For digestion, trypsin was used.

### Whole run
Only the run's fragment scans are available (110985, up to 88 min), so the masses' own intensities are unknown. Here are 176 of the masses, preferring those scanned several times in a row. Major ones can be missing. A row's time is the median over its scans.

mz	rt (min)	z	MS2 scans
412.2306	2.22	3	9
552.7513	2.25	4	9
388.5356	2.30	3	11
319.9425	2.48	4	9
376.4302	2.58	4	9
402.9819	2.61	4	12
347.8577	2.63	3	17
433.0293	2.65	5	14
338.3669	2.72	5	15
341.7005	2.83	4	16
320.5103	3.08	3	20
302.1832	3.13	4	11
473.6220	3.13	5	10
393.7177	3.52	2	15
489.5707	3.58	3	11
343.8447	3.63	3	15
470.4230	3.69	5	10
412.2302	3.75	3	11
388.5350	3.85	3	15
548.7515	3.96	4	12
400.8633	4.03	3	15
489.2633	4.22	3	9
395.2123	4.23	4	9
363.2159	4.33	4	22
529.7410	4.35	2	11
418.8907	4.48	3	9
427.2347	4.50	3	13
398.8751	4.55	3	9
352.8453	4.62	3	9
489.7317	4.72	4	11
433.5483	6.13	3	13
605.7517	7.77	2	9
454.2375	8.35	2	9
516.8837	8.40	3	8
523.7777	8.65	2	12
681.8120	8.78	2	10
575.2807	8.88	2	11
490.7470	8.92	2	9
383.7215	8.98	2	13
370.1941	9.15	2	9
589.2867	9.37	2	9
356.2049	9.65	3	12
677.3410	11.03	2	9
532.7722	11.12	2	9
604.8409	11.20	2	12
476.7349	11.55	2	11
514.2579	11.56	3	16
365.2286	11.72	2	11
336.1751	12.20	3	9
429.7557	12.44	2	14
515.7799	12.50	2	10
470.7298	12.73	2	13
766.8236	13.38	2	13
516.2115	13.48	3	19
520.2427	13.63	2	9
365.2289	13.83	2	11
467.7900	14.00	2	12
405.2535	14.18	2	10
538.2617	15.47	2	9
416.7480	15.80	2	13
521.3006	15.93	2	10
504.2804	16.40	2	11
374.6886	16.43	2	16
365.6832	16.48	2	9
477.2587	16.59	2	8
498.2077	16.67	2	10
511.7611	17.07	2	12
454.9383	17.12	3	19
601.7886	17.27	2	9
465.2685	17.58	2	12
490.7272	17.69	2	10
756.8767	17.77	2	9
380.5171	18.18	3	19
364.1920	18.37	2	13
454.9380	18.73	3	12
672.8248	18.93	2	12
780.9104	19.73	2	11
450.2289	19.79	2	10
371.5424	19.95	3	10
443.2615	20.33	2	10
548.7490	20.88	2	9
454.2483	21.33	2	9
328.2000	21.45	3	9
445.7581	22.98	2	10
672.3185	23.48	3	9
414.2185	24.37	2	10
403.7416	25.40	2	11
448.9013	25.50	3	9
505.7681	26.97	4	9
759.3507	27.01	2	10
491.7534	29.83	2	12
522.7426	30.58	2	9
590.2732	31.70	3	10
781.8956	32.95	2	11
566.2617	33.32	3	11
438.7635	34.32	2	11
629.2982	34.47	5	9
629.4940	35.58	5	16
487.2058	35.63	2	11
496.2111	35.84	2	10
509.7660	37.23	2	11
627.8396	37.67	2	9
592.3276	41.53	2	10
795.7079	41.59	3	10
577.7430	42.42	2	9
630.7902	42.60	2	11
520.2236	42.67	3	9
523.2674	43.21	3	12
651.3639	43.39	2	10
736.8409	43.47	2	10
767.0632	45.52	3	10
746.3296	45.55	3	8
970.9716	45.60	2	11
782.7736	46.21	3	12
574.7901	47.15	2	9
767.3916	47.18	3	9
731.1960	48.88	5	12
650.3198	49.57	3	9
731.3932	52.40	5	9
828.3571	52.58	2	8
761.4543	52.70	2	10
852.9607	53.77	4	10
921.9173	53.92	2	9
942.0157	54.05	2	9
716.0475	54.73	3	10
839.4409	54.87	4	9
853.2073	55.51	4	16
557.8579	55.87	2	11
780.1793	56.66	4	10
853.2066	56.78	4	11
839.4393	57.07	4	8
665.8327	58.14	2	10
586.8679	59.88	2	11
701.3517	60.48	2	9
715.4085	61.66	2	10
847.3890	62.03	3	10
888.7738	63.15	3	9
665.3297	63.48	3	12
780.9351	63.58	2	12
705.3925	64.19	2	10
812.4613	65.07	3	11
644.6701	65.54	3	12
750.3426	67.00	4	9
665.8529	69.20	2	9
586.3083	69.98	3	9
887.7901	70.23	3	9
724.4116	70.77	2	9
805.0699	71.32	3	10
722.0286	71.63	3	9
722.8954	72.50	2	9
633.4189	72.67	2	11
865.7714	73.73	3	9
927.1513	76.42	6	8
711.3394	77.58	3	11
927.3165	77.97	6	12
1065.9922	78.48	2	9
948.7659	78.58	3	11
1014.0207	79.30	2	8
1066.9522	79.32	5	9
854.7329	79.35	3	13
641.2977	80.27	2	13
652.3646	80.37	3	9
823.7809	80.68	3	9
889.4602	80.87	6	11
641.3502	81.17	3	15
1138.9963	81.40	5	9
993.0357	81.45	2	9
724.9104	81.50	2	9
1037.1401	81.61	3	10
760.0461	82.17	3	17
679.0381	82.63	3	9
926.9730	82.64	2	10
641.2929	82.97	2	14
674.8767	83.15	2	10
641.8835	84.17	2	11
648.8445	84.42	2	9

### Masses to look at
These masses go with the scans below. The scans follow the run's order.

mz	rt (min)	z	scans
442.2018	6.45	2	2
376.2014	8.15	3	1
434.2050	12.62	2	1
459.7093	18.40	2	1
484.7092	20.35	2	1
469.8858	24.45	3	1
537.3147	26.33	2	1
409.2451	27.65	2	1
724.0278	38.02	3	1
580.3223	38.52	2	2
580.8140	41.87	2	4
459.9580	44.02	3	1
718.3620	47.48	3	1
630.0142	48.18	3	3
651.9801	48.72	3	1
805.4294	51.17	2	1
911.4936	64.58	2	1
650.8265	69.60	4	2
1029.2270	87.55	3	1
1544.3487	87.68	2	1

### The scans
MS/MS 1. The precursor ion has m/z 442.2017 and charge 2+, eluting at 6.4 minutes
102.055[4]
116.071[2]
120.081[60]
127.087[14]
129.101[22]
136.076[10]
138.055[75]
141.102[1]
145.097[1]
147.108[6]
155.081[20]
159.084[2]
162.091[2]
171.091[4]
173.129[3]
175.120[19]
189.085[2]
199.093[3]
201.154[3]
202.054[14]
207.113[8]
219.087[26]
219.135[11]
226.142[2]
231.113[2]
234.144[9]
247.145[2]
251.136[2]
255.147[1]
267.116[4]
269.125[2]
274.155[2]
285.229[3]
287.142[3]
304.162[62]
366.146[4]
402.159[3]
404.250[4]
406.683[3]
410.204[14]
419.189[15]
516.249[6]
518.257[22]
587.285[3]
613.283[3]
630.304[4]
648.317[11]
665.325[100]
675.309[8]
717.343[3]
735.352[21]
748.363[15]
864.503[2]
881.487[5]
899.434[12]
Candidates: {"AM[Oxidation]FVDER": 0.99}
Peak assignments:
102.055[4] (immonium E)
116.071[2] (unknown)
120.081[60] (immonium F)
127.087[14] (unknown)
129.101[22] (unknown)
136.076[10] (unknown)
138.055[75] (unknown)
141.102[1] (unknown)
145.097[1] (unknown)
147.108[6] (unknown)
155.081[20] (b(2)-CH4SO)
159.084[2] (unknown)
162.091[2] (unknown)
171.091[4] (unknown)
173.129[3] (unknown)
175.120[19] (y(1))
189.085[2] (unknown)
199.093[3] (unknown)
201.154[3] (unknown)
202.054[14] (unknown)
207.113[8] (unknown)
219.087[26] (unknown)
219.135[11] (unknown)
226.142[2] (unknown)
231.113[2] (unknown)
234.144[9] (unknown)
247.145[2] (internal-FV)
251.136[2] (unknown)
255.147[1] (unknown)
267.116[4] (unknown)
269.125[2] (unknown)
274.155[2] (unknown)
285.229[3] (unknown)
287.142[3] (unknown)
304.162[62] (y(2))
366.146[4] (b(3))
402.159[3] (y(3)-NH3)
404.250[4] (unknown)
406.683[3] (y(6)²⁺)
410.204[14] (precursor-CH4SO²⁺)
419.189[15] (y(3))
516.249[6] (b(5)-CH4SO)
518.257[22] (y(4))
587.285[3] (unknown)
613.283[3] (unknown)
630.304[4] (unknown)
648.317[11] (unknown)
665.325[100] (y(5))
675.309[8] (unknown)
717.343[3] (unknown)
735.352[21] (unknown)
748.363[15] (y(6)-CH4SO)
864.503[2] (unknown)
881.487[5] (unknown)
899.434[12] (unknown)

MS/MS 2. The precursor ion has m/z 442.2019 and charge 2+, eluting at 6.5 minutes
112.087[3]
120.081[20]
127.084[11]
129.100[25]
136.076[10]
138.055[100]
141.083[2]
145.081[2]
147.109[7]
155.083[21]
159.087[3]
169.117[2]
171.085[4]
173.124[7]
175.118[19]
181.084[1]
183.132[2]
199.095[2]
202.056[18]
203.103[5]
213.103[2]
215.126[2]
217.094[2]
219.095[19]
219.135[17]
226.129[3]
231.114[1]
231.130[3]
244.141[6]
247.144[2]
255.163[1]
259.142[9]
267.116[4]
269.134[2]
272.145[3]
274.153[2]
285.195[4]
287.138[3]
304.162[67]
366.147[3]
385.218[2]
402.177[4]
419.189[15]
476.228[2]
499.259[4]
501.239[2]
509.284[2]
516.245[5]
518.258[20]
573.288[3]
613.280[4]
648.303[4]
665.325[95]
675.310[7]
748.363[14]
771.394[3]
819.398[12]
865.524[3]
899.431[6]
Same precursor as scan 1 and at about the same time. Shared peaks include scan 1's b(3), y(1), y(2), y(3), y(4) and y(5).
Candidates: {"AM[Oxidation]FVDER": 0.99}
Peak assignments:
112.087[3] (immonium R-NH3)
120.081[20] (immonium F)
127.084[11] (unknown)
129.100[25] (unknown)
136.076[10] (unknown)
138.055[100] (unknown)
141.083[2] (unknown)
145.081[2] (unknown)
147.109[7] (unknown)
155.083[21] (b(2)-CH4SO)
159.087[3] (unknown)
169.117[2] (unknown)
171.085[4] (unknown)
173.124[7] (unknown)
175.118[19] (y(1))
181.084[1] (unknown)
183.132[2] (unknown)
199.095[2] (unknown)
202.056[18] (unknown)
203.103[5] (unknown)
213.103[2] (unknown)
215.126[2] (unknown)
217.094[2] (unknown)
219.095[19] (unknown)
219.135[17] (unknown)
226.129[3] (unknown)
231.114[1] (unknown)
231.130[3] (unknown)
244.141[6] (unknown)
247.144[2] (unknown)
255.163[1] (unknown)
259.142[9] (unknown)
267.116[4] (unknown)
269.134[2] (unknown)
272.145[3] (unknown)
274.153[2] (unknown)
285.195[4] (unknown)
287.138[3] (y(2)-NH3)
304.162[67] (y(2))
366.147[3] (b(3))
385.218[2] (unknown)
402.177[4] (unknown)
419.189[15] (y(3))
476.228[2] (unknown)
499.259[4] (unknown)
501.239[2] (unknown)
509.284[2] (unknown)
516.245[5] (b(5)-CH4SO)
518.258[20] (y(4))
573.288[3] (unknown)
613.280[4] (unknown)
648.303[4] (y(5)-NH3)
665.325[95] (y(5))
675.310[7] (unknown)
748.363[14] (y(6)-CH4SO)
771.394[3] (unknown)
819.398[12] (unknown)
865.524[3] (unknown)
899.431[6] (unknown)

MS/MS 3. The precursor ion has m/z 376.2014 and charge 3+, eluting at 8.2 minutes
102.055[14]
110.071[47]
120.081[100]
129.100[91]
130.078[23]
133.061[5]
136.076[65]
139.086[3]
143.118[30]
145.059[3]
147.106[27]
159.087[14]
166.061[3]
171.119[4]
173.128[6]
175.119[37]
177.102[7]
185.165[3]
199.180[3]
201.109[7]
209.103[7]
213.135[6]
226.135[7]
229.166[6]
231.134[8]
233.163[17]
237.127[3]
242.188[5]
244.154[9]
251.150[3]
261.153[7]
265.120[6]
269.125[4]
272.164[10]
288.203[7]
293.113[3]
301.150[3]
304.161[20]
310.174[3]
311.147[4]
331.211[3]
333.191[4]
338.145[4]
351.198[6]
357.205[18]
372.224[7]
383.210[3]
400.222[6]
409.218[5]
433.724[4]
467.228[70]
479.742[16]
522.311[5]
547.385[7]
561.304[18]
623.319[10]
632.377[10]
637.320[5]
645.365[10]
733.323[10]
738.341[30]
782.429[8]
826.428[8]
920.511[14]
Candidates: {"FLKN[Deamidated]GVYER": 0.99}
Peak assignments:
102.055[14] (immonium E)
110.071[47] (unknown)
120.081[100] (immonium F)
129.100[91] (unknown)
130.078[23] (unknown)
133.061[5] (unknown)
136.076[65] (immonium Y)
139.086[3] (unknown)
143.118[30] (unknown)
145.059[3] (unknown)
147.106[27] (unknown)
159.087[14] (unknown)
166.061[3] (unknown)
171.119[4] (unknown)
173.128[6] (unknown)
175.119[37] (y(1))
177.102[7] (unknown)
185.165[3] (unknown)
199.180[3] (unknown)
201.109[7] (unknown)
209.103[7] (unknown)
213.135[6] (unknown)
226.135[7] (unknown)
229.166[6] (unknown)
231.134[8] (unknown)
233.163[17] (a(2))
237.127[3] (unknown)
242.188[5] (internal-LK)
244.154[9] (unknown)
251.150[3] (unknown)
261.153[7] (unknown)
265.120[6] (internal-YE-CO)
269.125[4] (unknown)
272.164[10] (unknown)
288.203[7] (unknown)
293.113[3] (internal-YE)
301.150[3] (internal-KN[Deamidated]G)
304.161[20] (y(2))
310.174[3] (unknown)
311.147[4] (unknown)
331.211[3] (unknown)
333.191[4] (unknown)
338.145[4] (unknown)
351.198[6] (unknown)
357.205[18] (unknown)
372.224[7] (b(3)-NH3)
383.210[3] (unknown)
400.222[6] (internal-KN[Deamidated]GV)
409.218[5] (unknown)
433.724[4] (y(7)²⁺)
467.228[70] (y(3))
479.742[16] (unknown)
522.311[5] (unknown)
547.385[7] (unknown)
561.304[18] (b(5))
623.319[10] (y(5))
632.377[10] (unknown)
637.320[5] (unknown)
645.365[10] (unknown)
733.323[10] (unknown)
738.341[30] (y(6))
782.429[8] (unknown)
826.428[8] (unknown)
920.511[14] (unknown)

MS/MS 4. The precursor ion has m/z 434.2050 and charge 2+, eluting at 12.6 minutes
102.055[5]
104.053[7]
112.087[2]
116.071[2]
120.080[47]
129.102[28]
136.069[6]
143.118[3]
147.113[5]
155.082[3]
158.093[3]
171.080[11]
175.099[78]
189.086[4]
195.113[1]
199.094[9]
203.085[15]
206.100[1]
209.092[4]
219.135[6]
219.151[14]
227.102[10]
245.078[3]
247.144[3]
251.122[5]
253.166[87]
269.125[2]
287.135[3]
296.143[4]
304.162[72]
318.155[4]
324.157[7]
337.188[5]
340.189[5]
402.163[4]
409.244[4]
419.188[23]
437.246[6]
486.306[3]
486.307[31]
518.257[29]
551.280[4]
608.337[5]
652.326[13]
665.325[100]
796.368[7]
Against scan 1, the neutral mass is about 15.99 Da lighter. The peaks in common include that scan's y(2), y(3), y(4) and y(5).
Candidates: {"AMFVDER": 0.99}
Peak assignments:
102.055[5] (immonium E)
104.053[7] (immonium M)
112.087[2] (immonium R-NH3)
116.071[2] (unknown)
120.080[47] (immonium F)
129.102[28] (unknown)
136.069[6] (unknown)
143.118[3] (unknown)
147.113[5] (unknown)
155.082[3] (unknown)
158.093[3] (y(1)-NH3)
171.080[11] (unknown)
175.099[78] (unknown)
189.086[4] (unknown)
195.113[1] (unknown)
199.094[9] (unknown)
203.085[15] (b(2))
206.100[1] (unknown)
209.092[4] (unknown)
219.135[6] (unknown)
219.151[14] (internal-FV-CO)
227.102[10] (unknown)
245.078[3] (internal-DE)
247.144[3] (internal-FV)
251.122[5] (y(4)-NH3²⁺)
253.166[87] (unknown)
269.125[2] (unknown)
287.135[3] (y(2)-NH3)
296.143[4] (unknown)
304.162[72] (y(2))
318.155[4] (unknown)
324.157[7] (unknown)
337.188[5] (unknown)
340.189[5] (unknown)
402.163[4] (y(3)-NH3)
409.244[4] (unknown)
419.188[23] (y(3))
437.246[6] (unknown)
486.306[3] (unknown)
486.307[31] (unknown)
518.257[29] (y(4))
551.280[4] (unknown)
608.337[5] (unknown)
652.326[13] (unknown)
665.325[100] (y(5))
796.368[7] (y(6))

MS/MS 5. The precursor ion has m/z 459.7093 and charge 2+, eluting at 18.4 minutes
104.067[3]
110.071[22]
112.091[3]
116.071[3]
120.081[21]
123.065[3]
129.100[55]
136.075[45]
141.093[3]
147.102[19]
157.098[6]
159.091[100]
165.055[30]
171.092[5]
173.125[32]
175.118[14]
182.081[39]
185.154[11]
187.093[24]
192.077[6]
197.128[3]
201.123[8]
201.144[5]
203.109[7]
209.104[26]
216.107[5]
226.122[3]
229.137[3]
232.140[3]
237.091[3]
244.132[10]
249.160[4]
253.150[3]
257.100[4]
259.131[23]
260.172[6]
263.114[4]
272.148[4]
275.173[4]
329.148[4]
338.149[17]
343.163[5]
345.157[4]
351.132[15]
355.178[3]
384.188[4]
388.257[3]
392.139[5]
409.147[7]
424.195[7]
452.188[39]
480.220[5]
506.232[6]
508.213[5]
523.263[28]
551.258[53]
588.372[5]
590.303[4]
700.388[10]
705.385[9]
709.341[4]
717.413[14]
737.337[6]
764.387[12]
Candidates: {"AHENVWY": 0.98}
Peak assignments:
104.067[3] (unknown)
110.071[22] (immonium H)
112.091[3] (unknown)
116.071[3] (unknown)
120.081[21] (unknown)
123.065[3] (unknown)
129.100[55] (unknown)
136.075[45] (immonium Y)
141.093[3] (unknown)
147.102[19] (unknown)
157.098[6] (unknown)
159.091[100] (immonium W)
165.055[30] (unknown)
171.092[5] (unknown)
173.125[32] (unknown)
175.118[14] (unknown)
182.081[39] (y(1))
185.154[11] (unknown)
187.093[24] (unknown)
192.077[6] (unknown)
197.128[3] (unknown)
201.123[8] (unknown)
201.144[5] (unknown)
203.109[7] (unknown)
209.104[26] (b(2))
216.107[5] (unknown)
226.122[3] (unknown)
229.137[3] (unknown)
232.140[3] (unknown)
237.091[3] (unknown)
244.132[10] (unknown)
249.160[4] (unknown)
253.150[3] (unknown)
257.100[4] (unknown)
259.131[23] (unknown)
260.172[6] (unknown)
263.114[4] (unknown)
272.148[4] (unknown)
275.173[4] (unknown)
329.148[4] (unknown)
338.149[17] (b(3))
343.163[5] (internal-ENV)
345.157[4] (unknown)
351.132[15] (unknown)
355.178[3] (unknown)
384.188[4] (unknown)
388.257[3] (unknown)
392.139[5] (unknown)
409.147[7] (unknown)
424.195[7] (y(6)²⁺)
452.188[39] (b(4))
480.220[5] (internal-HENV)
506.232[6] (unknown)
508.213[5] (unknown)
523.263[28] (a(5))
551.258[53] (b(5))
588.372[5] (unknown)
590.303[4] (unknown)
700.388[10] (unknown)
705.385[9] (unknown)
709.341[4] (a(6))
717.413[14] (unknown)
737.337[6] (b(6))
764.387[12] (unknown)

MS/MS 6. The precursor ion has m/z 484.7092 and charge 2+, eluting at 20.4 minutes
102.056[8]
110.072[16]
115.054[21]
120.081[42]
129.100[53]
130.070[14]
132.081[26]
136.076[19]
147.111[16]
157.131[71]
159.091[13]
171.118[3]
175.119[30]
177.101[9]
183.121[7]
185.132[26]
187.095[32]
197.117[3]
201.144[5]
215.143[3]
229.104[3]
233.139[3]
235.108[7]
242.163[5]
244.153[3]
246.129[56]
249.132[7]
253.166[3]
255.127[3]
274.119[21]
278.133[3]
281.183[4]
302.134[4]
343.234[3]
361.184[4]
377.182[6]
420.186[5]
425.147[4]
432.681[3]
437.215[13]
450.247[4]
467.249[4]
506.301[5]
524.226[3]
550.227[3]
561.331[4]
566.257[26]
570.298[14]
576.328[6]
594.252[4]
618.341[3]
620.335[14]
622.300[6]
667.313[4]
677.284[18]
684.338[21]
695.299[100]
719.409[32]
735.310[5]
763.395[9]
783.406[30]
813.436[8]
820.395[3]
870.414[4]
Candidates: {"SWEEFDR": 0.90}
Peak assignments:
102.056[8] (immonium E)
110.072[16] (unknown)
115.054[21] (unknown)
120.081[42] (immonium F)
129.100[53] (unknown)
130.070[14] (unknown)
132.081[26] (unknown)
136.076[19] (unknown)
147.111[16] (unknown)
157.131[71] (unknown)
159.091[13] (immonium W)
171.118[3] (unknown)
175.119[30] (y(1))
177.101[9] (unknown)
183.121[7] (unknown)
185.132[26] (unknown)
187.095[32] (unknown)
197.117[3] (unknown)
201.144[5] (unknown)
215.143[3] (unknown)
229.104[3] (unknown)
233.139[3] (unknown)
235.108[7] (unknown)
242.163[5] (unknown)
244.153[3] (unknown)
246.129[56] (unknown)
249.132[7] (unknown)
253.166[3] (unknown)
255.127[3] (unknown)
274.119[21] (b(2))
278.133[3] (unknown)
281.183[4] (unknown)
302.134[4] (unknown)
343.234[3] (unknown)
361.184[4] (unknown)
377.182[6] (unknown)
420.186[5] (y(3)-NH3)
425.147[4] (unknown)
432.681[3] (y(6)-NH3²⁺)
437.215[13] (y(3))
450.247[4] (unknown)
467.249[4] (unknown)
506.301[5] (unknown)
524.226[3] (unknown)
550.227[3] (unknown)
561.331[4] (unknown)
566.257[26] (y(4))
570.298[14] (unknown)
576.328[6] (unknown)
594.252[4] (unknown)
618.341[3] (unknown)
620.335[14] (unknown)
622.300[6] (unknown)
667.313[4] (unknown)
677.284[18] (y(5)-H2O)
684.338[21] (unknown)
695.299[100] (y(5))
719.409[32] (unknown)
735.310[5] (unknown)
763.395[9] (unknown)
783.406[30] (unknown)
813.436[8] (unknown)
820.395[3] (unknown)
870.414[4] (unknown)

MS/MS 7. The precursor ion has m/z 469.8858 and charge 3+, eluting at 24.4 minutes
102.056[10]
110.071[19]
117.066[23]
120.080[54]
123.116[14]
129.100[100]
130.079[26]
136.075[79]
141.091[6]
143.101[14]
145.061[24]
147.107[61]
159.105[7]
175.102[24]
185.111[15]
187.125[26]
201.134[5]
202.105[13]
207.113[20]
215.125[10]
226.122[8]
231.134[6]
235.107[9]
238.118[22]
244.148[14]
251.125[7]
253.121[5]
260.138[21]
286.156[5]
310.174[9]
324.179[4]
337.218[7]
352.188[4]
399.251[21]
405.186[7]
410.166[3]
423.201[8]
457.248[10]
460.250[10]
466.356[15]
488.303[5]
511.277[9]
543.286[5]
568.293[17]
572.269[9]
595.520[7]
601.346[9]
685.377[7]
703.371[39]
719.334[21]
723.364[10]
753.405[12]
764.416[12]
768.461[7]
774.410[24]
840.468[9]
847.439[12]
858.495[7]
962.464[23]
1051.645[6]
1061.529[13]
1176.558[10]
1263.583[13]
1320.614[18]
Candidates: {"SGSDVDKFDFYK": 0.99}
Peak assignments:
102.056[10] (unknown)
110.071[19] (unknown)
117.066[23] (a(2))
120.080[54] (immonium F)
123.116[14] (unknown)
129.100[100] (unknown)
130.079[26] (unknown)
136.075[79] (immonium Y)
141.091[6] (unknown)
143.101[14] (unknown)
145.061[24] (b(2))
147.107[61] (unknown)
159.105[7] (unknown)
175.102[24] (unknown)
185.111[15] (unknown)
187.125[26] (unknown)
201.134[5] (unknown)
202.105[13] (unknown)
207.113[20] (unknown)
215.125[10] (unknown)
226.122[8] (unknown)
231.134[6] (unknown)
235.107[9] (unknown)
238.118[22] (unknown)
244.148[14] (unknown)
251.125[7] (unknown)
253.121[5] (unknown)
260.138[21] (unknown)
286.156[5] (unknown)
310.174[9] (y(2))
324.179[4] (unknown)
337.218[7] (unknown)
352.188[4] (unknown)
399.251[21] (unknown)
405.186[7] (unknown)
410.166[3] (unknown)
423.201[8] (unknown)
457.248[10] (y(3))
460.250[10] (unknown)
466.356[15] (unknown)
488.303[5] (unknown)
511.277[9] (unknown)
543.286[5] (unknown)
568.293[17] (unknown)
572.269[9] (y(4))
595.520[7] (unknown)
601.346[9] (unknown)
685.377[7] (unknown)
703.371[39] (unknown)
719.334[21] (y(5))
723.364[10] (unknown)
753.405[12] (unknown)
764.416[12] (unknown)
768.461[7] (unknown)
774.410[24] (unknown)
840.468[9] (unknown)
847.439[12] (y(6))
858.495[7] (unknown)
962.464[23] (y(7))
1051.645[6] (unknown)
1061.529[13] (y(8))
1176.558[10] (y(9))
1263.583[13] (y(10))
1320.614[18] (y(11))

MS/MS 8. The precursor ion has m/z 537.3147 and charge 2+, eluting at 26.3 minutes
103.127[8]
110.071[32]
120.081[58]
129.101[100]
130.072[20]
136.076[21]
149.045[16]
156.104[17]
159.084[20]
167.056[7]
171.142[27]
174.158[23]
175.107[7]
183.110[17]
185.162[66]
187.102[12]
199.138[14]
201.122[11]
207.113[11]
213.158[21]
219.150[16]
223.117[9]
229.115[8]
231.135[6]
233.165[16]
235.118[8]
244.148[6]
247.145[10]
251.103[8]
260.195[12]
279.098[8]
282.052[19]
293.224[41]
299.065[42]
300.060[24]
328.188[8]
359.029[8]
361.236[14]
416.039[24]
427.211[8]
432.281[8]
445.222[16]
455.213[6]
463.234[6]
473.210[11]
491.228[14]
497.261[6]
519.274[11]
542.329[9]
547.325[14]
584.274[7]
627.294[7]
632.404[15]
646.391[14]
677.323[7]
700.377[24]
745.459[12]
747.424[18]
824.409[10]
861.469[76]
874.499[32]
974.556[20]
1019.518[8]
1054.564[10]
Candidates: {"VLNDSLATLK": 0.90}
Peak assignments:
103.127[8] (unknown)
110.071[32] (unknown)
120.081[58] (unknown)
129.101[100] (y(1)-H2O)
130.072[20] (unknown)
136.076[21] (unknown)
149.045[16] (unknown)
156.104[17] (unknown)
159.084[20] (unknown)
167.056[7] (unknown)
171.142[27] (unknown)
174.158[23] (unknown)
175.107[7] (unknown)
183.110[17] (unknown)
185.162[66] (a(2))
187.102[12] (unknown)
199.138[14] (unknown)
201.122[11] (unknown)
207.113[11] (unknown)
213.158[21] (b(2))
219.150[16] (unknown)
223.117[9] (unknown)
229.115[8] (unknown)
231.135[6] (unknown)
233.165[16] (unknown)
235.118[8] (unknown)
244.148[6] (unknown)
247.145[10] (unknown)
251.103[8] (unknown)
260.195[12] (y(2))
279.098[8] (unknown)
282.052[19] (unknown)
293.224[41] (unknown)
299.065[42] (unknown)
300.060[24] (unknown)
328.188[8] (unknown)
359.029[8] (unknown)
361.236[14] (unknown)
416.039[24] (unknown)
427.211[8] (unknown)
432.281[8] (y(4))
445.222[16] (unknown)
455.213[6] (unknown)
463.234[6] (unknown)
473.210[11] (unknown)
491.228[14] (unknown)
497.261[6] (unknown)
519.274[11] (unknown)
542.329[9] (unknown)
547.325[14] (unknown)
584.274[7] (unknown)
627.294[7] (unknown)
632.404[15] (y(6))
646.391[14] (unknown)
677.323[7] (unknown)
700.377[24] (unknown)
745.459[12] (unknown)
747.424[18] (y(7))
824.409[10] (unknown)
861.469[76] (y(8))
874.499[32] (unknown)
974.556[20] (y(9))
1019.518[8] (unknown)
1054.564[10] (unknown)
Probably co-isolated: VVEVVGTLTR, charge 2, m/z 536.82; its peaks: b(3) (328.188), y(6) (646.391), y(7) (745.459), y(8) (874.499)

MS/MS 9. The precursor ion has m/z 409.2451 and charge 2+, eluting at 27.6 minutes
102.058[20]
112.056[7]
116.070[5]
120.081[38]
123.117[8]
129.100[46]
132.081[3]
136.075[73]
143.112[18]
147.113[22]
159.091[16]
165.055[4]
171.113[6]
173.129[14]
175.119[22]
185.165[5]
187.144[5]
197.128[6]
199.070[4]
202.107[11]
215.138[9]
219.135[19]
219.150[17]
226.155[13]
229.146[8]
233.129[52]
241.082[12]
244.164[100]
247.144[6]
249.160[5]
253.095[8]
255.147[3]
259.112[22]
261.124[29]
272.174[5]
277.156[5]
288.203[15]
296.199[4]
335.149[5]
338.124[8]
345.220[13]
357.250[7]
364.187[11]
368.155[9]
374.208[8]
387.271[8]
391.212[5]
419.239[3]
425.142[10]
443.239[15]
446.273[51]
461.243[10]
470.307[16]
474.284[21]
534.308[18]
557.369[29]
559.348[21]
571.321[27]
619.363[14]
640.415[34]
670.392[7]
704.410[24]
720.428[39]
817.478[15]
Candidates: {"PYISLPK": 0.85}
Peak assignments:
102.058[20] (unknown)
112.056[7] (unknown)
116.070[5] (unknown)
120.081[38] (unknown)
123.117[8] (unknown)
129.100[46] (unknown)
132.081[3] (unknown)
136.075[73] (immonium Y)
143.112[18] (unknown)
147.113[22] (y(1))
159.091[16] (unknown)
165.055[4] (unknown)
171.113[6] (unknown)
173.129[14] (unknown)
175.119[22] (unknown)
185.165[5] (unknown)
187.144[5] (unknown)
197.128[6] (unknown)
199.070[4] (unknown)
202.107[11] (unknown)
215.138[9] (unknown)
219.135[19] (unknown)
219.150[17] (unknown)
226.155[13] (y(2)-H2O)
229.146[8] (unknown)
233.129[52] (a(2))
241.082[12] (unknown)
244.164[100] (y(2))
247.144[6] (unknown)
249.160[5] (unknown)
253.095[8] (unknown)
255.147[3] (unknown)
259.112[22] (unknown)
261.124[29] (b(2))
272.174[5] (unknown)
277.156[5] (unknown)
288.203[15] (unknown)
296.199[4] (unknown)
335.149[5] (unknown)
338.124[8] (unknown)
345.220[13] (unknown)
357.250[7] (y(3))
364.187[11] (internal-YIS)
368.155[9] (unknown)
374.208[8] (b(3))
387.271[8] (unknown)
391.212[5] (unknown)
419.239[3] (unknown)
425.142[10] (unknown)
443.239[15] (unknown)
446.273[51] (unknown)
461.243[10] (b(4))
470.307[16] (unknown)
474.284[21] (unknown)
534.308[18] (unknown)
557.369[29] (y(5))
559.348[21] (unknown)
571.321[27] (unknown)
619.363[14] (unknown)
640.415[34] (unknown)
670.392[7] (unknown)
704.410[24] (unknown)
720.428[39] (y(6))
817.478[15] (precursor)

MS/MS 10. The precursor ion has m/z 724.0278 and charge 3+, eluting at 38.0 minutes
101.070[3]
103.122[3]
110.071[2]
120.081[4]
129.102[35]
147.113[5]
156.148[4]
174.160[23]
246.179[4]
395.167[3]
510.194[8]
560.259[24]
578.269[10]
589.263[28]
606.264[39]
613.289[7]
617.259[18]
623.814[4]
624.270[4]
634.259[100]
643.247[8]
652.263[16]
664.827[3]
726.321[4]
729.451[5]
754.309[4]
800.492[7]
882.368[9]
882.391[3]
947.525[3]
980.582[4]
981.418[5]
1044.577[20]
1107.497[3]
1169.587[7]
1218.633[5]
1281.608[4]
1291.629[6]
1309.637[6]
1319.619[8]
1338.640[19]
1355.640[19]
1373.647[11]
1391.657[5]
Candidates: {"ADAHDPFQVGSPM[Oxidation]AGVVVEVK with an M+1 precursor": 0.95}
Peak assignments:
101.070[3] (immonium Q)
103.122[3] (unknown)
110.071[2] (immonium H)
120.081[4] (immonium F)
129.102[35] (y(1)-H2O)
147.113[5] (y(1))
156.148[4] (unknown)
174.160[23] (unknown)
246.179[4] (y(2))
395.167[3] (b(4))
510.194[8] (b(5))
560.259[24] (unknown)
578.269[10] (unknown)
589.263[28] (unknown)
606.264[39] (unknown)
613.289[7] (unknown)
617.259[18] (unknown)
623.814[4] (unknown)
624.270[4] (unknown)
634.259[100] (unknown)
643.247[8] (unknown)
652.263[16] (unknown)
664.827[3] (unknown)
726.321[4] (a(7))
729.451[5] (y(7))
754.309[4] (b(7))
800.492[7] (y(8))
882.368[9] (b(8))
882.391[3] (unknown)
947.525[3] (y(9))
980.582[4] (y(10)-CH4SO)
981.418[5] (unknown)
1044.577[20] (y(10))
1107.497[3] (b(11)-H2O)
1169.587[7] (unknown)
1218.633[5] (unknown)
1281.608[4] (unknown)
1291.629[6] (unknown)
1309.637[6] (unknown)
1319.619[8] (unknown)
1338.640[19] (unknown)
1355.640[19] (unknown)
1373.647[11] (unknown)
1391.657[5] (unknown)

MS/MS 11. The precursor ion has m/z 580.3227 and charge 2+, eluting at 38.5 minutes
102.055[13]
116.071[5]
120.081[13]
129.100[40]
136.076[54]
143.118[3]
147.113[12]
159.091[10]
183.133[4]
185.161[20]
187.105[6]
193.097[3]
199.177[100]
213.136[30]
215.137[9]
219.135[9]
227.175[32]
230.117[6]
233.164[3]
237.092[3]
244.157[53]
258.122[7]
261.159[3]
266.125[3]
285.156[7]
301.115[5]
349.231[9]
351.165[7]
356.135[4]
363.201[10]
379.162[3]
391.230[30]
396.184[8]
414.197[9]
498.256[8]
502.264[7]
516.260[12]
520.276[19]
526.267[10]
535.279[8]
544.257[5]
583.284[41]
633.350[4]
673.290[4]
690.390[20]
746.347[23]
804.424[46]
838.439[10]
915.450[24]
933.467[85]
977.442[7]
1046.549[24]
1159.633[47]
Candidates: {"LLENGIEFPK": 0.99}
Peak assignments:
102.055[13] (immonium E)
116.071[5] (unknown)
120.081[13] (immonium F)
129.100[40] (unknown)
136.076[54] (unknown)
143.118[3] (unknown)
147.113[12] (y(1))
159.091[10] (unknown)
183.133[4] (unknown)
185.161[20] (unknown)
187.105[6] (unknown)
193.097[3] (unknown)
199.177[100] (a(2))
213.136[30] (unknown)
215.137[9] (unknown)
219.135[9] (unknown)
227.175[32] (b(2))
230.117[6] (unknown)
233.164[3] (unknown)
237.092[3] (unknown)
244.157[53] (unknown)
258.122[7] (unknown)
261.159[3] (unknown)
266.125[3] (unknown)
285.156[7] (internal-NGI)
301.115[5] (internal-ENG)
349.231[9] (unknown)
351.165[7] (unknown)
356.135[4] (unknown)
363.201[10] (unknown)
379.162[3] (unknown)
391.230[30] (y(3))
396.184[8] (unknown)
414.197[9] (internal-LENG)
498.256[8] (unknown)
502.264[7] (y(4)-H2O)
516.260[12] (unknown)
520.276[19] (y(4))
526.267[10] (unknown)
535.279[8] (unknown)
544.257[5] (unknown)
583.284[41] (unknown)
633.350[4] (unknown)
673.290[4] (unknown)
690.390[20] (unknown)
746.347[23] (unknown)
804.424[46] (y(7))
838.439[10] (unknown)
915.450[24] (y(8)-H2O)
933.467[85] (y(8))
977.442[7] (unknown)
1046.549[24] (y(9))
1159.633[47] (precursor)

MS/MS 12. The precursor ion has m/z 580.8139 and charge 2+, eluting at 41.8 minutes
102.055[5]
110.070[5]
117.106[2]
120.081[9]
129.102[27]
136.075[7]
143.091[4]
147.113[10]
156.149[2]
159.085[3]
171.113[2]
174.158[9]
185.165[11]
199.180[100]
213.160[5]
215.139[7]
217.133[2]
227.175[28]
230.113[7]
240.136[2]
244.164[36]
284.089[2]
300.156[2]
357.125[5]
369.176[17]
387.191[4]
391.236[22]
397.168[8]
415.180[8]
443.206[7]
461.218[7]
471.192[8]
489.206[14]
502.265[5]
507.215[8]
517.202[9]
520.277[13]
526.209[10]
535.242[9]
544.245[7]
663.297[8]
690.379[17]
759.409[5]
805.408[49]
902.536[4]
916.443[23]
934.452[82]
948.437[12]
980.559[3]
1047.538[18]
Compared with scan 11, the neutral mass is about 0.98 Da heavier. The peaks in common include that scan's b(2), y(1), y(3) and y(4). Moved by the same mass: scan 11's y(7) to 805.408, y(8) to 934.452, y(9) to 1047.538.
Candidates: {"LLEN[Deamidated]GIEFPK": 0.99}
Peak assignments:
102.055[5] (immonium E)
110.070[5] (unknown)
117.106[2] (unknown)
120.081[9] (immonium F)
129.102[27] (y(1)-H2O)
136.075[7] (unknown)
143.091[4] (unknown)
147.113[10] (y(1))
156.149[2] (unknown)
159.085[3] (unknown)
171.113[2] (internal-GI)
174.158[9] (unknown)
185.165[11] (unknown)
199.180[100] (a(2))
213.160[5] (unknown)
215.139[7] (unknown)
217.133[2] (unknown)
227.175[28] (b(2))
230.113[7] (unknown)
240.136[2] (unknown)
244.164[36] (y(2))
284.089[2] (unknown)
300.156[2] (internal-GIE)
357.125[5] (unknown)
369.176[17] (unknown)
387.191[4] (unknown)
391.236[22] (y(3))
397.168[8] (unknown)
415.180[8] (internal-LEN[Deamidated]G)
443.206[7] (unknown)
461.218[7] (unknown)
471.192[8] (unknown)
489.206[14] (unknown)
502.265[5] (y(4)-H2O)
507.215[8] (unknown)
517.202[9] (unknown)
520.277[13] (y(4))
526.209[10] (unknown)
535.242[9] (unknown)
544.245[7] (unknown)
663.297[8] (unknown)
690.379[17] (y(6))
759.409[5] (unknown)
805.408[49] (y(7))
902.536[4] (unknown)
916.443[23] (y(8)-H2O)
934.452[82] (y(8))
948.437[12] (unknown)
980.559[3] (unknown)
1047.538[18] (y(9))

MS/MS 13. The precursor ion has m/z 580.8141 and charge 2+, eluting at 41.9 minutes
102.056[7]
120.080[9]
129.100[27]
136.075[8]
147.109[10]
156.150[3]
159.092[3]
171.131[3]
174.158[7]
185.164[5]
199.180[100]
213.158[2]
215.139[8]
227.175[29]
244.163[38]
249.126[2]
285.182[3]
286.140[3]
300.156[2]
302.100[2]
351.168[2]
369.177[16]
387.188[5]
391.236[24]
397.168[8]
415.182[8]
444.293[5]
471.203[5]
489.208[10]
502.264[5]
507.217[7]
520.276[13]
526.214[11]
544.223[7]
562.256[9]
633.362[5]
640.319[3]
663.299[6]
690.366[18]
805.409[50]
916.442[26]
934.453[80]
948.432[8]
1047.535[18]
The same precursor as scan 12 and at about the same time. Shared peaks include scan 12's b(2), y(2), y(3), y(4), y(7), y(8) and y(9).
Candidates: {"LLEN[Deamidated]GIEFPK": 0.98}
Peak assignments:
102.056[7] (immonium E)
120.080[9] (immonium F)
129.100[27] (unknown)
136.075[8] (unknown)
147.109[10] (unknown)
156.150[3] (unknown)
159.092[3] (unknown)
171.131[3] (unknown)
174.158[7] (unknown)
185.164[5] (unknown)
199.180[100] (a(2))
213.158[2] (unknown)
215.139[8] (unknown)
227.175[29] (b(2))
244.163[38] (y(2))
249.126[2] (unknown)
285.182[3] (unknown)
286.140[3] (internal-N[Deamidated]GI)
300.156[2] (internal-GIE)
302.100[2] (internal-EN[Deamidated]G)
351.168[2] (unknown)
369.177[16] (unknown)
387.188[5] (unknown)
391.236[24] (y(3))
397.168[8] (unknown)
415.182[8] (internal-LEN[Deamidated]G)
444.293[5] (unknown)
471.203[5] (unknown)
489.208[10] (unknown)
502.264[5] (y(4)-H2O)
507.217[7] (unknown)
520.276[13] (y(4))
526.214[11] (unknown)
544.223[7] (unknown)
562.256[9] (unknown)
633.362[5] (y(5))
640.319[3] (unknown)
663.299[6] (unknown)
690.366[18] (unknown)
805.409[50] (y(7))
916.442[26] (y(8)-H2O)
934.453[80] (y(8))
948.432[8] (unknown)
1047.535[18] (y(9))

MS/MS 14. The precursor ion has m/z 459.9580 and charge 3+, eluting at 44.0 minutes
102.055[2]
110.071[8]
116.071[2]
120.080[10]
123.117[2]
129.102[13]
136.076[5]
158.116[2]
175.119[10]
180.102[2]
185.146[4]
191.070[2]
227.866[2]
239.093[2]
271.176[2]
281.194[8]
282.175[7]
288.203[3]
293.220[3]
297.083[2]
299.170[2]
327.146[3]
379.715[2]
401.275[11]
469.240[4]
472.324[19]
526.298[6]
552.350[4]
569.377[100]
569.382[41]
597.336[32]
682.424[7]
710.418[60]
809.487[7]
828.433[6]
Candidates: {"KGPTAAALVPALLR": 0.99}
Peak assignments:
102.055[2] (unknown)
110.071[8] (unknown)
116.071[2] (unknown)
120.080[10] (unknown)
123.117[2] (unknown)
129.102[13] (unknown)
136.076[5] (unknown)
158.116[2] (unknown)
175.119[10] (y(1))
180.102[2] (unknown)
185.146[4] (unknown)
191.070[2] (unknown)
227.866[2] (unknown)
239.093[2] (unknown)
271.176[2] (y(2)-NH3)
281.194[8] (unknown)
282.175[7] (unknown)
288.203[3] (y(2))
293.220[3] (unknown)
297.083[2] (unknown)
299.170[2] (b(7)²⁺)
327.146[3] (unknown)
379.715[2] (unknown)
401.275[11] (unknown)
469.240[4] (unknown)
472.324[19] (y(4))
526.298[6] (b(6))
552.350[4] (y(5)-NH3)
569.377[100] (y(5))
569.382[41] (unknown)
597.336[32] (b(7))
682.424[7] (a(8))
710.418[60] (b(8))
809.487[7] (b(9))
828.433[6] (unknown)

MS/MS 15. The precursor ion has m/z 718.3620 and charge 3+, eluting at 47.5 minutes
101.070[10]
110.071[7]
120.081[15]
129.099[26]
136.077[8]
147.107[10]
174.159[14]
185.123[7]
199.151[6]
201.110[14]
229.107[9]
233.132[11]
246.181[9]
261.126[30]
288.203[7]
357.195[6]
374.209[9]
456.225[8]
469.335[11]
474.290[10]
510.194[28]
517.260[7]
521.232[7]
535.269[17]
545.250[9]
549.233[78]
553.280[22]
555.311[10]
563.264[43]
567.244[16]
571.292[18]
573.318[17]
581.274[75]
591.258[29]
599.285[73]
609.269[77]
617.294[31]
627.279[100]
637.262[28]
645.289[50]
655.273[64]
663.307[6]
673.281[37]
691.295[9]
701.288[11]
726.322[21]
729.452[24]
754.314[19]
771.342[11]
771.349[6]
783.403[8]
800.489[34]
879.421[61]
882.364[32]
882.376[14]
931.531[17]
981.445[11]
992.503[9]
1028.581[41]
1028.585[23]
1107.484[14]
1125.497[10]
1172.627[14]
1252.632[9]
Candidates: {"ADAHDPFQVGSPMAGVVVEVK": 0.99}
Peak assignments:
101.070[10] (immonium Q)
110.071[7] (immonium H)
120.081[15] (immonium F)
129.099[26] (unknown)
136.077[8] (unknown)
147.107[10] (unknown)
174.159[14] (unknown)
185.123[7] (unknown)
199.151[6] (unknown)
201.110[14] (unknown)
229.107[9] (unknown)
233.132[11] (unknown)
246.181[9] (y(2))
261.126[30] (unknown)
288.203[7] (unknown)
357.195[6] (unknown)
374.209[9] (unknown)
456.225[8] (unknown)
469.335[11] (unknown)
474.290[10] (y(4))
510.194[28] (b(5))
517.260[7] (unknown)
521.232[7] (unknown)
535.269[17] (unknown)
545.250[9] (unknown)
549.233[78] (unknown)
553.280[22] (unknown)
555.311[10] (unknown)
563.264[43] (unknown)
567.244[16] (unknown)
571.292[18] (unknown)
573.318[17] (unknown)
581.274[75] (unknown)
591.258[29] (unknown)
599.285[73] (unknown)
609.269[77] (unknown)
617.294[31] (unknown)
627.279[100] (unknown)
637.262[28] (unknown)
645.289[50] (unknown)
655.273[64] (unknown)
663.307[6] (unknown)
673.281[37] (unknown)
691.295[9] (unknown)
701.288[11] (unknown)
726.322[21] (a(7))
729.452[24] (y(7))
754.314[19] (b(7))
771.342[11] (unknown)
771.349[6] (unknown)
783.403[8] (unknown)
800.489[34] (y(8))
879.421[61] (unknown)
882.364[32] (unknown)
882.376[14] (b(8))
931.531[17] (y(9))
981.445[11] (b(9))
992.503[9] (unknown)
1028.581[41] (y(10))
1028.585[23] (unknown)
1107.484[14] (b(11)-H2O)
1125.497[10] (b(11))
1172.627[14] (y(12))
1252.632[9] (unknown)

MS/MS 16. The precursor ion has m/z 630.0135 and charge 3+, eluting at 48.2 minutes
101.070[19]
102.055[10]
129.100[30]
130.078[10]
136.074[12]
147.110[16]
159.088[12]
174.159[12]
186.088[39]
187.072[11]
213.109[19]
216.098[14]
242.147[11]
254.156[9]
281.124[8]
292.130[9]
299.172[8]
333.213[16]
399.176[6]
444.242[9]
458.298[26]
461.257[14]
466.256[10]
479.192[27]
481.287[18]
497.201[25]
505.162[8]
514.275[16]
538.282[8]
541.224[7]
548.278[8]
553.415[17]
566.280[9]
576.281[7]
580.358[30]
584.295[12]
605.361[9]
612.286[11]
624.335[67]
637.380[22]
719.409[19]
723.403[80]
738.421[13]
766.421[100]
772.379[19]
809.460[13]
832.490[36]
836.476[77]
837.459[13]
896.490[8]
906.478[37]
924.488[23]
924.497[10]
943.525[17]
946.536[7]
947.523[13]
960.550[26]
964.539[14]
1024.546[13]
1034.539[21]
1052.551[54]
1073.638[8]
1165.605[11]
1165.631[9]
Candidates: {"RPNLVGEASQLVYQSVK": 0.99}
Peak assignments:
101.070[19] (immonium Q)
102.055[10] (immonium E)
129.100[30] (unknown)
130.078[10] (unknown)
136.074[12] (immonium Y)
147.110[16] (y(1))
159.088[12] (unknown)
174.159[12] (unknown)
186.088[39] (unknown)
187.072[11] (internal-GE)
213.109[19] (unknown)
216.098[14] (internal-SQ)
242.147[11] (unknown)
254.156[9] (unknown)
281.124[8] (unknown)
292.130[9] (internal-YQ)
299.172[8] (unknown)
333.213[16] (y(3))
399.176[6] (unknown)
444.242[9] (y(4)-NH3)
458.298[26] (unknown)
461.257[14] (unknown)
466.256[10] (unknown)
479.192[27] (unknown)
481.287[18] (b(4))
497.201[25] (unknown)
505.162[8] (unknown)
514.275[16] (unknown)
538.282[8] (unknown)
541.224[7] (unknown)
548.278[8] (unknown)
553.415[17] (unknown)
566.280[9] (unknown)
576.281[7] (unknown)
580.358[30] (b(5))
584.295[12] (unknown)
605.361[9] (unknown)
612.286[11] (unknown)
624.335[67] (y(5))
637.380[22] (b(6))
719.409[19] (unknown)
723.403[80] (y(6))
738.421[13] (a(7))
766.421[100] (b(7))
772.379[19] (unknown)
809.460[13] (a(8))
832.490[36] (unknown)
836.476[77] (y(7))
837.459[13] (b(8))
896.490[8] (a(9))
906.478[37] (b(9)-H2O)
924.488[23] (b(9))
924.497[10] (unknown)
943.525[17] (unknown)
946.536[7] (y(8)-H2O)
947.523[13] (y(8)-NH3)
960.550[26] (unknown)
964.539[14] (y(8))
1024.546[13] (a(10))
1034.539[21] (b(10)-H2O)
1052.551[54] (b(10))
1073.638[8] (unknown)
1165.605[11] (unknown)
1165.631[9] (b(11))

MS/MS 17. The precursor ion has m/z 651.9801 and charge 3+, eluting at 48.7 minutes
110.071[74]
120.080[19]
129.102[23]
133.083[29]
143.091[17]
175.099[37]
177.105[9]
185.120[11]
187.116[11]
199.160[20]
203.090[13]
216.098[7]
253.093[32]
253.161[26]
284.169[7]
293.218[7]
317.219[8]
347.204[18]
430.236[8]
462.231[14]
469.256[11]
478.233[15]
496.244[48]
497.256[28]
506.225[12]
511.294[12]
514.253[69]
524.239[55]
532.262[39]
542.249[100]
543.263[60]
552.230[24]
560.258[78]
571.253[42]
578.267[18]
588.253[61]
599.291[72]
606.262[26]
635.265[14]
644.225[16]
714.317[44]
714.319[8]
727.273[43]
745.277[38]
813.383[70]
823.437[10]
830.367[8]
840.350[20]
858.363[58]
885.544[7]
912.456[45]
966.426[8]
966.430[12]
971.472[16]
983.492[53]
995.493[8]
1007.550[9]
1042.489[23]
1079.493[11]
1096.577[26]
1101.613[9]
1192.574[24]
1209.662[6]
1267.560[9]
Candidates: {"HDFDETLLAVVDHDTAR": 0.99}
Peak assignments:
110.071[74] (immonium H)
120.080[19] (immonium F)
129.102[23] (unknown)
133.083[29] (unknown)
143.091[17] (unknown)
175.099[37] (unknown)
177.105[9] (unknown)
185.120[11] (unknown)
187.116[11] (unknown)
199.160[20] (unknown)
203.090[13] (unknown)
216.098[7] (unknown)
253.093[32] (b(2))
253.161[26] (unknown)
284.169[7] (unknown)
293.218[7] (unknown)
317.219[8] (unknown)
347.204[18] (y(3))
430.236[8] (unknown)
462.231[14] (y(4))
469.256[11] (unknown)
478.233[15] (unknown)
496.244[48] (unknown)
497.256[28] (unknown)
506.225[12] (unknown)
511.294[12] (unknown)
514.253[69] (unknown)
524.239[55] (unknown)
532.262[39] (unknown)
542.249[100] (unknown)
543.263[60] (unknown)
552.230[24] (unknown)
560.258[78] (unknown)
571.253[42] (unknown)
578.267[18] (unknown)
588.253[61] (unknown)
599.291[72] (y(5))
606.262[26] (unknown)
635.265[14] (unknown)
644.225[16] (unknown)
714.317[44] (y(6))
714.319[8] (unknown)
727.273[43] (b(6)-H2O)
745.277[38] (b(6))
813.383[70] (y(7))
823.437[10] (unknown)
830.367[8] (a(7))
840.350[20] (b(7)-H2O)
858.363[58] (b(7))
885.544[7] (unknown)
912.456[45] (y(8))
966.426[8] (unknown)
966.430[12] (unknown)
971.472[16] (unknown)
983.492[53] (y(9))
995.493[8] (unknown)
1007.550[9] (unknown)
1042.489[23] (b(9))
1079.493[11] (unknown)
1096.577[26] (y(10))
1101.613[9] (unknown)
1192.574[24] (unknown)
1209.662[6] (y(11))
1267.560[9] (unknown)

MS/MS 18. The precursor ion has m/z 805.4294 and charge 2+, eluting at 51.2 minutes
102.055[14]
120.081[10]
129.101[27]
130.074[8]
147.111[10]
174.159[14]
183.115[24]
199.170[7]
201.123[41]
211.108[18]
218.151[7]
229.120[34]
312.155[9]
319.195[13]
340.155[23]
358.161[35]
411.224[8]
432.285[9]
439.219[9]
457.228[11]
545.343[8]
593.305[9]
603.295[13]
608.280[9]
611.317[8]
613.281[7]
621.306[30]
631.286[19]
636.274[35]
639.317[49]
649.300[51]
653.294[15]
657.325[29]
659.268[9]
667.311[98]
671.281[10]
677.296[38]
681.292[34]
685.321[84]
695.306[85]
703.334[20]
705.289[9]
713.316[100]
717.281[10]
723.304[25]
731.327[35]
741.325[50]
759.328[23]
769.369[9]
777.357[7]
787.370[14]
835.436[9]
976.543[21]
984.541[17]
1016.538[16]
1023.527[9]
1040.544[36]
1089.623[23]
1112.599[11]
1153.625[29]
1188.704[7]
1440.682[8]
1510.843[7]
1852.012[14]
Candidates: {"EVEVINSM[Oxidation]FLLTAK": 0.99}
Peak assignments:
102.055[14] (a(1))
120.081[10] (immonium F)
129.101[27] (y(1)-H2O)
130.074[8] (unknown)
147.111[10] (y(1))
174.159[14] (unknown)
183.115[24] (unknown)
199.170[7] (unknown)
201.123[41] (a(2))
211.108[18] (b(2)-H2O)
218.151[7] (y(2))
229.120[34] (b(2))
312.155[9] (unknown)
319.195[13] (y(3))
340.155[23] (b(3)-H2O)
358.161[35] (b(3))
411.224[8] (unknown)
432.285[9] (y(4))
439.219[9] (b(4)-H2O)
457.228[11] (b(4))
545.343[8] (unknown)
593.305[9] (unknown)
603.295[13] (unknown)
608.280[9] (unknown)
611.317[8] (unknown)
613.281[7] (unknown)
621.306[30] (unknown)
631.286[19] (unknown)
636.274[35] (unknown)
639.317[49] (unknown)
649.300[51] (unknown)
653.294[15] (unknown)
657.325[29] (unknown)
659.268[9] (unknown)
667.311[98] (unknown)
671.281[10] (unknown)
677.296[38] (unknown)
681.292[34] (unknown)
685.321[84] (unknown)
695.306[85] (unknown)
703.334[20] (unknown)
705.289[9] (unknown)
713.316[100] (unknown)
717.281[10] (unknown)
723.304[25] (unknown)
731.327[35] (unknown)
741.325[50] (unknown)
759.328[23] (unknown)
769.369[9] (unknown)
777.357[7] (unknown)
787.370[14] (unknown)
835.436[9] (unknown)
976.543[21] (y(9)-CH4SO)
984.541[17] (unknown)
1016.538[16] (unknown)
1023.527[9] (y(9)-NH3)
1040.544[36] (y(9))
1089.623[23] (y(10)-CH4SO)
1112.599[11] (unknown)
1153.625[29] (y(10))
1188.704[7] (y(11)-CH4SO)
1440.682[8] (unknown)
1510.843[7] (unknown)
1852.012[14] (unknown)

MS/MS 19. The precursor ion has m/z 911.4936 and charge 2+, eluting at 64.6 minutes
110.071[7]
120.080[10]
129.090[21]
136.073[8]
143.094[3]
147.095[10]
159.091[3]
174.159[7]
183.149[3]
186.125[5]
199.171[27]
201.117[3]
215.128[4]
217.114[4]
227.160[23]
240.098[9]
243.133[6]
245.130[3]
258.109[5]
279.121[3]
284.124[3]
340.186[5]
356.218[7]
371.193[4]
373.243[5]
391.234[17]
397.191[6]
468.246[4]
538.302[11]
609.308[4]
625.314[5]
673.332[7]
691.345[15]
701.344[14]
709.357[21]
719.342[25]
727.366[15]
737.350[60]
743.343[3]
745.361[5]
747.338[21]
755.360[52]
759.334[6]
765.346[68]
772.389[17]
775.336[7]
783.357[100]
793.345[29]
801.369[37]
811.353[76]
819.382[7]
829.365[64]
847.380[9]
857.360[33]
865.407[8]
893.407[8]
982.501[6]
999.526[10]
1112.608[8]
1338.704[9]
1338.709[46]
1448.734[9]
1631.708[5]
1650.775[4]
Candidates: {"LLEQPEIQVAYFPFK": 0.85}
Peak assignments:
110.071[7] (unknown)
120.080[10] (immonium F)
129.090[21] (unknown)
136.073[8] (immonium Y)
143.094[3] (unknown)
147.095[10] (unknown)
159.091[3] (unknown)
174.159[7] (unknown)
183.149[3] (unknown)
186.125[5] (unknown)
199.171[27] (unknown)
201.117[3] (unknown)
215.128[4] (unknown)
217.114[4] (unknown)
227.160[23] (unknown)
240.098[9] (unknown)
243.133[6] (unknown)
245.130[3] (unknown)
258.109[5] (unknown)
279.121[3] (unknown)
284.124[3] (unknown)
340.186[5] (unknown)
356.218[7] (b(3))
371.193[4] (unknown)
373.243[5] (unknown)
391.234[17] (y(3))
397.191[6] (unknown)
468.246[4] (unknown)
538.302[11] (y(4))
609.308[4] (unknown)
625.314[5] (unknown)
673.332[7] (unknown)
691.345[15] (unknown)
701.344[14] (unknown)
709.357[21] (unknown)
719.342[25] (unknown)
727.366[15] (unknown)
737.350[60] (unknown)
743.343[3] (unknown)
745.361[5] (unknown)
747.338[21] (unknown)
755.360[52] (unknown)
759.334[6] (unknown)
765.346[68] (unknown)
772.389[17] (unknown)
775.336[7] (unknown)
783.357[100] (unknown)
793.345[29] (unknown)
801.369[37] (unknown)
811.353[76] (unknown)
819.382[7] (unknown)
829.365[64] (unknown)
847.380[9] (unknown)
857.360[33] (unknown)
865.407[8] (unknown)
893.407[8] (unknown)
982.501[6] (y(8)-NH3)
999.526[10] (y(8))
1112.608[8] (y(9))
1338.704[9] (unknown)
1338.709[46] (y(11))
1448.734[9] (unknown)
1631.708[5] (unknown)
1650.775[4] (unknown)

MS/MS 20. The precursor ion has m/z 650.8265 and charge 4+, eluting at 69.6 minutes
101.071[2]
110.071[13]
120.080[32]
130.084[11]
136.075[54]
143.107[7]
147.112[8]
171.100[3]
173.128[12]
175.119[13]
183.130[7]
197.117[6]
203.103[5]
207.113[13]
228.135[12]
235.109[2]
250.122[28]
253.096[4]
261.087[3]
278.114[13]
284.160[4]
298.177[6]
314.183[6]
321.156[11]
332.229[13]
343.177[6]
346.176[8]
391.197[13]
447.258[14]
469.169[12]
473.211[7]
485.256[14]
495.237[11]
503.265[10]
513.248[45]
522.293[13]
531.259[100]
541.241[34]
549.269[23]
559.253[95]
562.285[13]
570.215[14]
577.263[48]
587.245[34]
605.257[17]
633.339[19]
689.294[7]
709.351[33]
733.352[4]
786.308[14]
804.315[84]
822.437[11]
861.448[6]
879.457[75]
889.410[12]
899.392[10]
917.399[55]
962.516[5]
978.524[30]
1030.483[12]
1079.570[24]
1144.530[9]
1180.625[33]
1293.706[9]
Candidates: {"SFTHDTDILNYLTTVGLFDDGKK": 0.99}
Peak assignments:
101.071[2] (unknown)
110.071[13] (immonium H)
120.080[32] (immonium F)
130.084[11] (y(1)-NH3)
136.075[54] (immonium Y)
143.107[7] (unknown)
147.112[8] (y(1))
171.100[3] (unknown)
173.128[12] (unknown)
175.119[13] (unknown)
183.130[7] (unknown)
197.117[6] (unknown)
203.103[5] (internal-TT)
207.113[13] (a(2))
228.135[12] (internal-LN)
235.109[2] (b(2))
250.122[28] (unknown)
253.096[4] (unknown)
261.087[3] (unknown)
278.114[13] (internal-NY)
284.160[4] (unknown)
298.177[6] (unknown)
314.183[6] (unknown)
321.156[11] (unknown)
332.229[13] (y(3))
343.177[6] (unknown)
346.176[8] (y(6)-H2O²⁺)
391.197[13] (internal-LNY)
447.258[14] (y(4))
469.169[12] (internal-HDTD)
473.211[7] (b(4))
485.256[14] (unknown)
495.237[11] (unknown)
503.265[10] (unknown)
513.248[45] (unknown)
522.293[13] (unknown)
531.259[100] (unknown)
541.241[34] (unknown)
549.269[23] (unknown)
559.253[95] (unknown)
562.285[13] (y(5))
570.215[14] (unknown)
577.263[48] (unknown)
587.245[34] (unknown)
605.257[17] (unknown)
633.339[19] (unknown)
689.294[7] (b(6))
709.351[33] (y(6))
733.352[4] (unknown)
786.308[14] (b(7)-H2O)
804.315[84] (b(7))
822.437[11] (y(7))
861.448[6] (y(8)-H2O)
879.457[75] (y(8))
889.410[12] (a(8))
899.392[10] (b(8)-H2O)
917.399[55] (b(8))
962.516[5] (unknown)
978.524[30] (y(9))
1030.483[12] (b(9))
1079.570[24] (y(10))
1144.530[9] (b(10))
1180.625[33] (y(11))
1293.706[9] (y(12))

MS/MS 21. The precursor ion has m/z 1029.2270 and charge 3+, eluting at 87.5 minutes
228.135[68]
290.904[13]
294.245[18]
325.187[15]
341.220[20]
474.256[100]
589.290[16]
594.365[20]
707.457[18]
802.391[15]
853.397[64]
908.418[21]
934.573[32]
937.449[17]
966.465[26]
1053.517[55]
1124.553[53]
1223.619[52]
Candidates: {"LNIPINVVALINDTTGTLVASLYTDPETK": 0.90}
Peak assignments:
228.135[68] (b(2))
290.904[13] (unknown)
294.245[18] (unknown)
325.187[15] (internal-NIP)
341.220[20] (b(3))
474.256[100] (y(4))
589.290[16] (y(5))
594.365[20] (internal-PINVVA)
707.457[18] (unknown)
802.391[15] (unknown)
853.397[64] (y(7))
908.418[21] (unknown)
934.573[32] (b(9))
937.449[17] (unknown)
966.465[26] (unknown)
1053.517[55] (y(9))
1124.553[53] (y(10))
1223.619[52] (y(11))

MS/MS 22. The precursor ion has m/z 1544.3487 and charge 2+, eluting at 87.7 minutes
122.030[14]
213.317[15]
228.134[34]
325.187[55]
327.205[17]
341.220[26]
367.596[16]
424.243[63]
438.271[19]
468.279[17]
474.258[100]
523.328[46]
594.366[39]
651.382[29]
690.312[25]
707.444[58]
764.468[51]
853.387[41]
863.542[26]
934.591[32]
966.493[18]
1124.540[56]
Candidates: {"LNIPINVVALINDTTGTLVASLYTDPETK with an M+2 precursor": 0.85}
Peak assignments:
122.030[14] (unknown)
213.317[15] (unknown)
228.134[34] (b(2))
325.187[55] (internal-NIP)
327.205[17] (internal-INV)
341.220[26] (b(3))
367.596[16] (unknown)
424.243[63] (unknown)
438.271[19] (b(4))
468.279[17] (unknown)
474.258[100] (y(4))
523.328[46] (internal-PINVV)
594.366[39] (internal-PINVVA)
651.382[29] (unknown)
690.312[25] (unknown)
707.444[58] (unknown)
764.468[51] (b(7))
853.387[41] (y(7))
863.542[26] (b(8))
934.591[32] (unknown)
966.493[18] (y(8))
1124.540[56] (y(10))

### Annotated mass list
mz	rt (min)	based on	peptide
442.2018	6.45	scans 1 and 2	AM[Oxidation]FVDER
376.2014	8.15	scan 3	FLKN[Deamidated]GVYER
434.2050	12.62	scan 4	AMFVDER
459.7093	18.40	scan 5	AHENVWY
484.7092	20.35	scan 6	SWEEFDR
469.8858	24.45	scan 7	SGSDVDKFDFYK
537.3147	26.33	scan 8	VLNDSLATLK
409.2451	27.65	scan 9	PYISLPK
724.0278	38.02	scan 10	ADAHDPFQVGSPM[Oxidation]AGVVVEVK with an M+1 precursor
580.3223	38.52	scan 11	LLENGIEFPK
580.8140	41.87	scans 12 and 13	LLEN[Deamidated]GIEFPK
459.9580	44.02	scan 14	KGPTAAALVPALLR
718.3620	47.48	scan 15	ADAHDPFQVGSPMAGVVVEVK
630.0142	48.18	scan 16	RPNLVGEASQLVYQSVK
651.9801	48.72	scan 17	HDFDETLLAVVDHDTAR
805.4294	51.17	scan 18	EVEVINSM[Oxidation]FLLTAK
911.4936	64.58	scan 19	LLEQPEIQVAYFPFK
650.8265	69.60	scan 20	SFTHDTDILNYLTTVGLFDDGKK
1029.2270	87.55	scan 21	LNIPINVVALINDTTGTLVASLYTDPETK
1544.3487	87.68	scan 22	LNIPINVVALINDTTGTLVASLYTDPETK with an M+2 precursor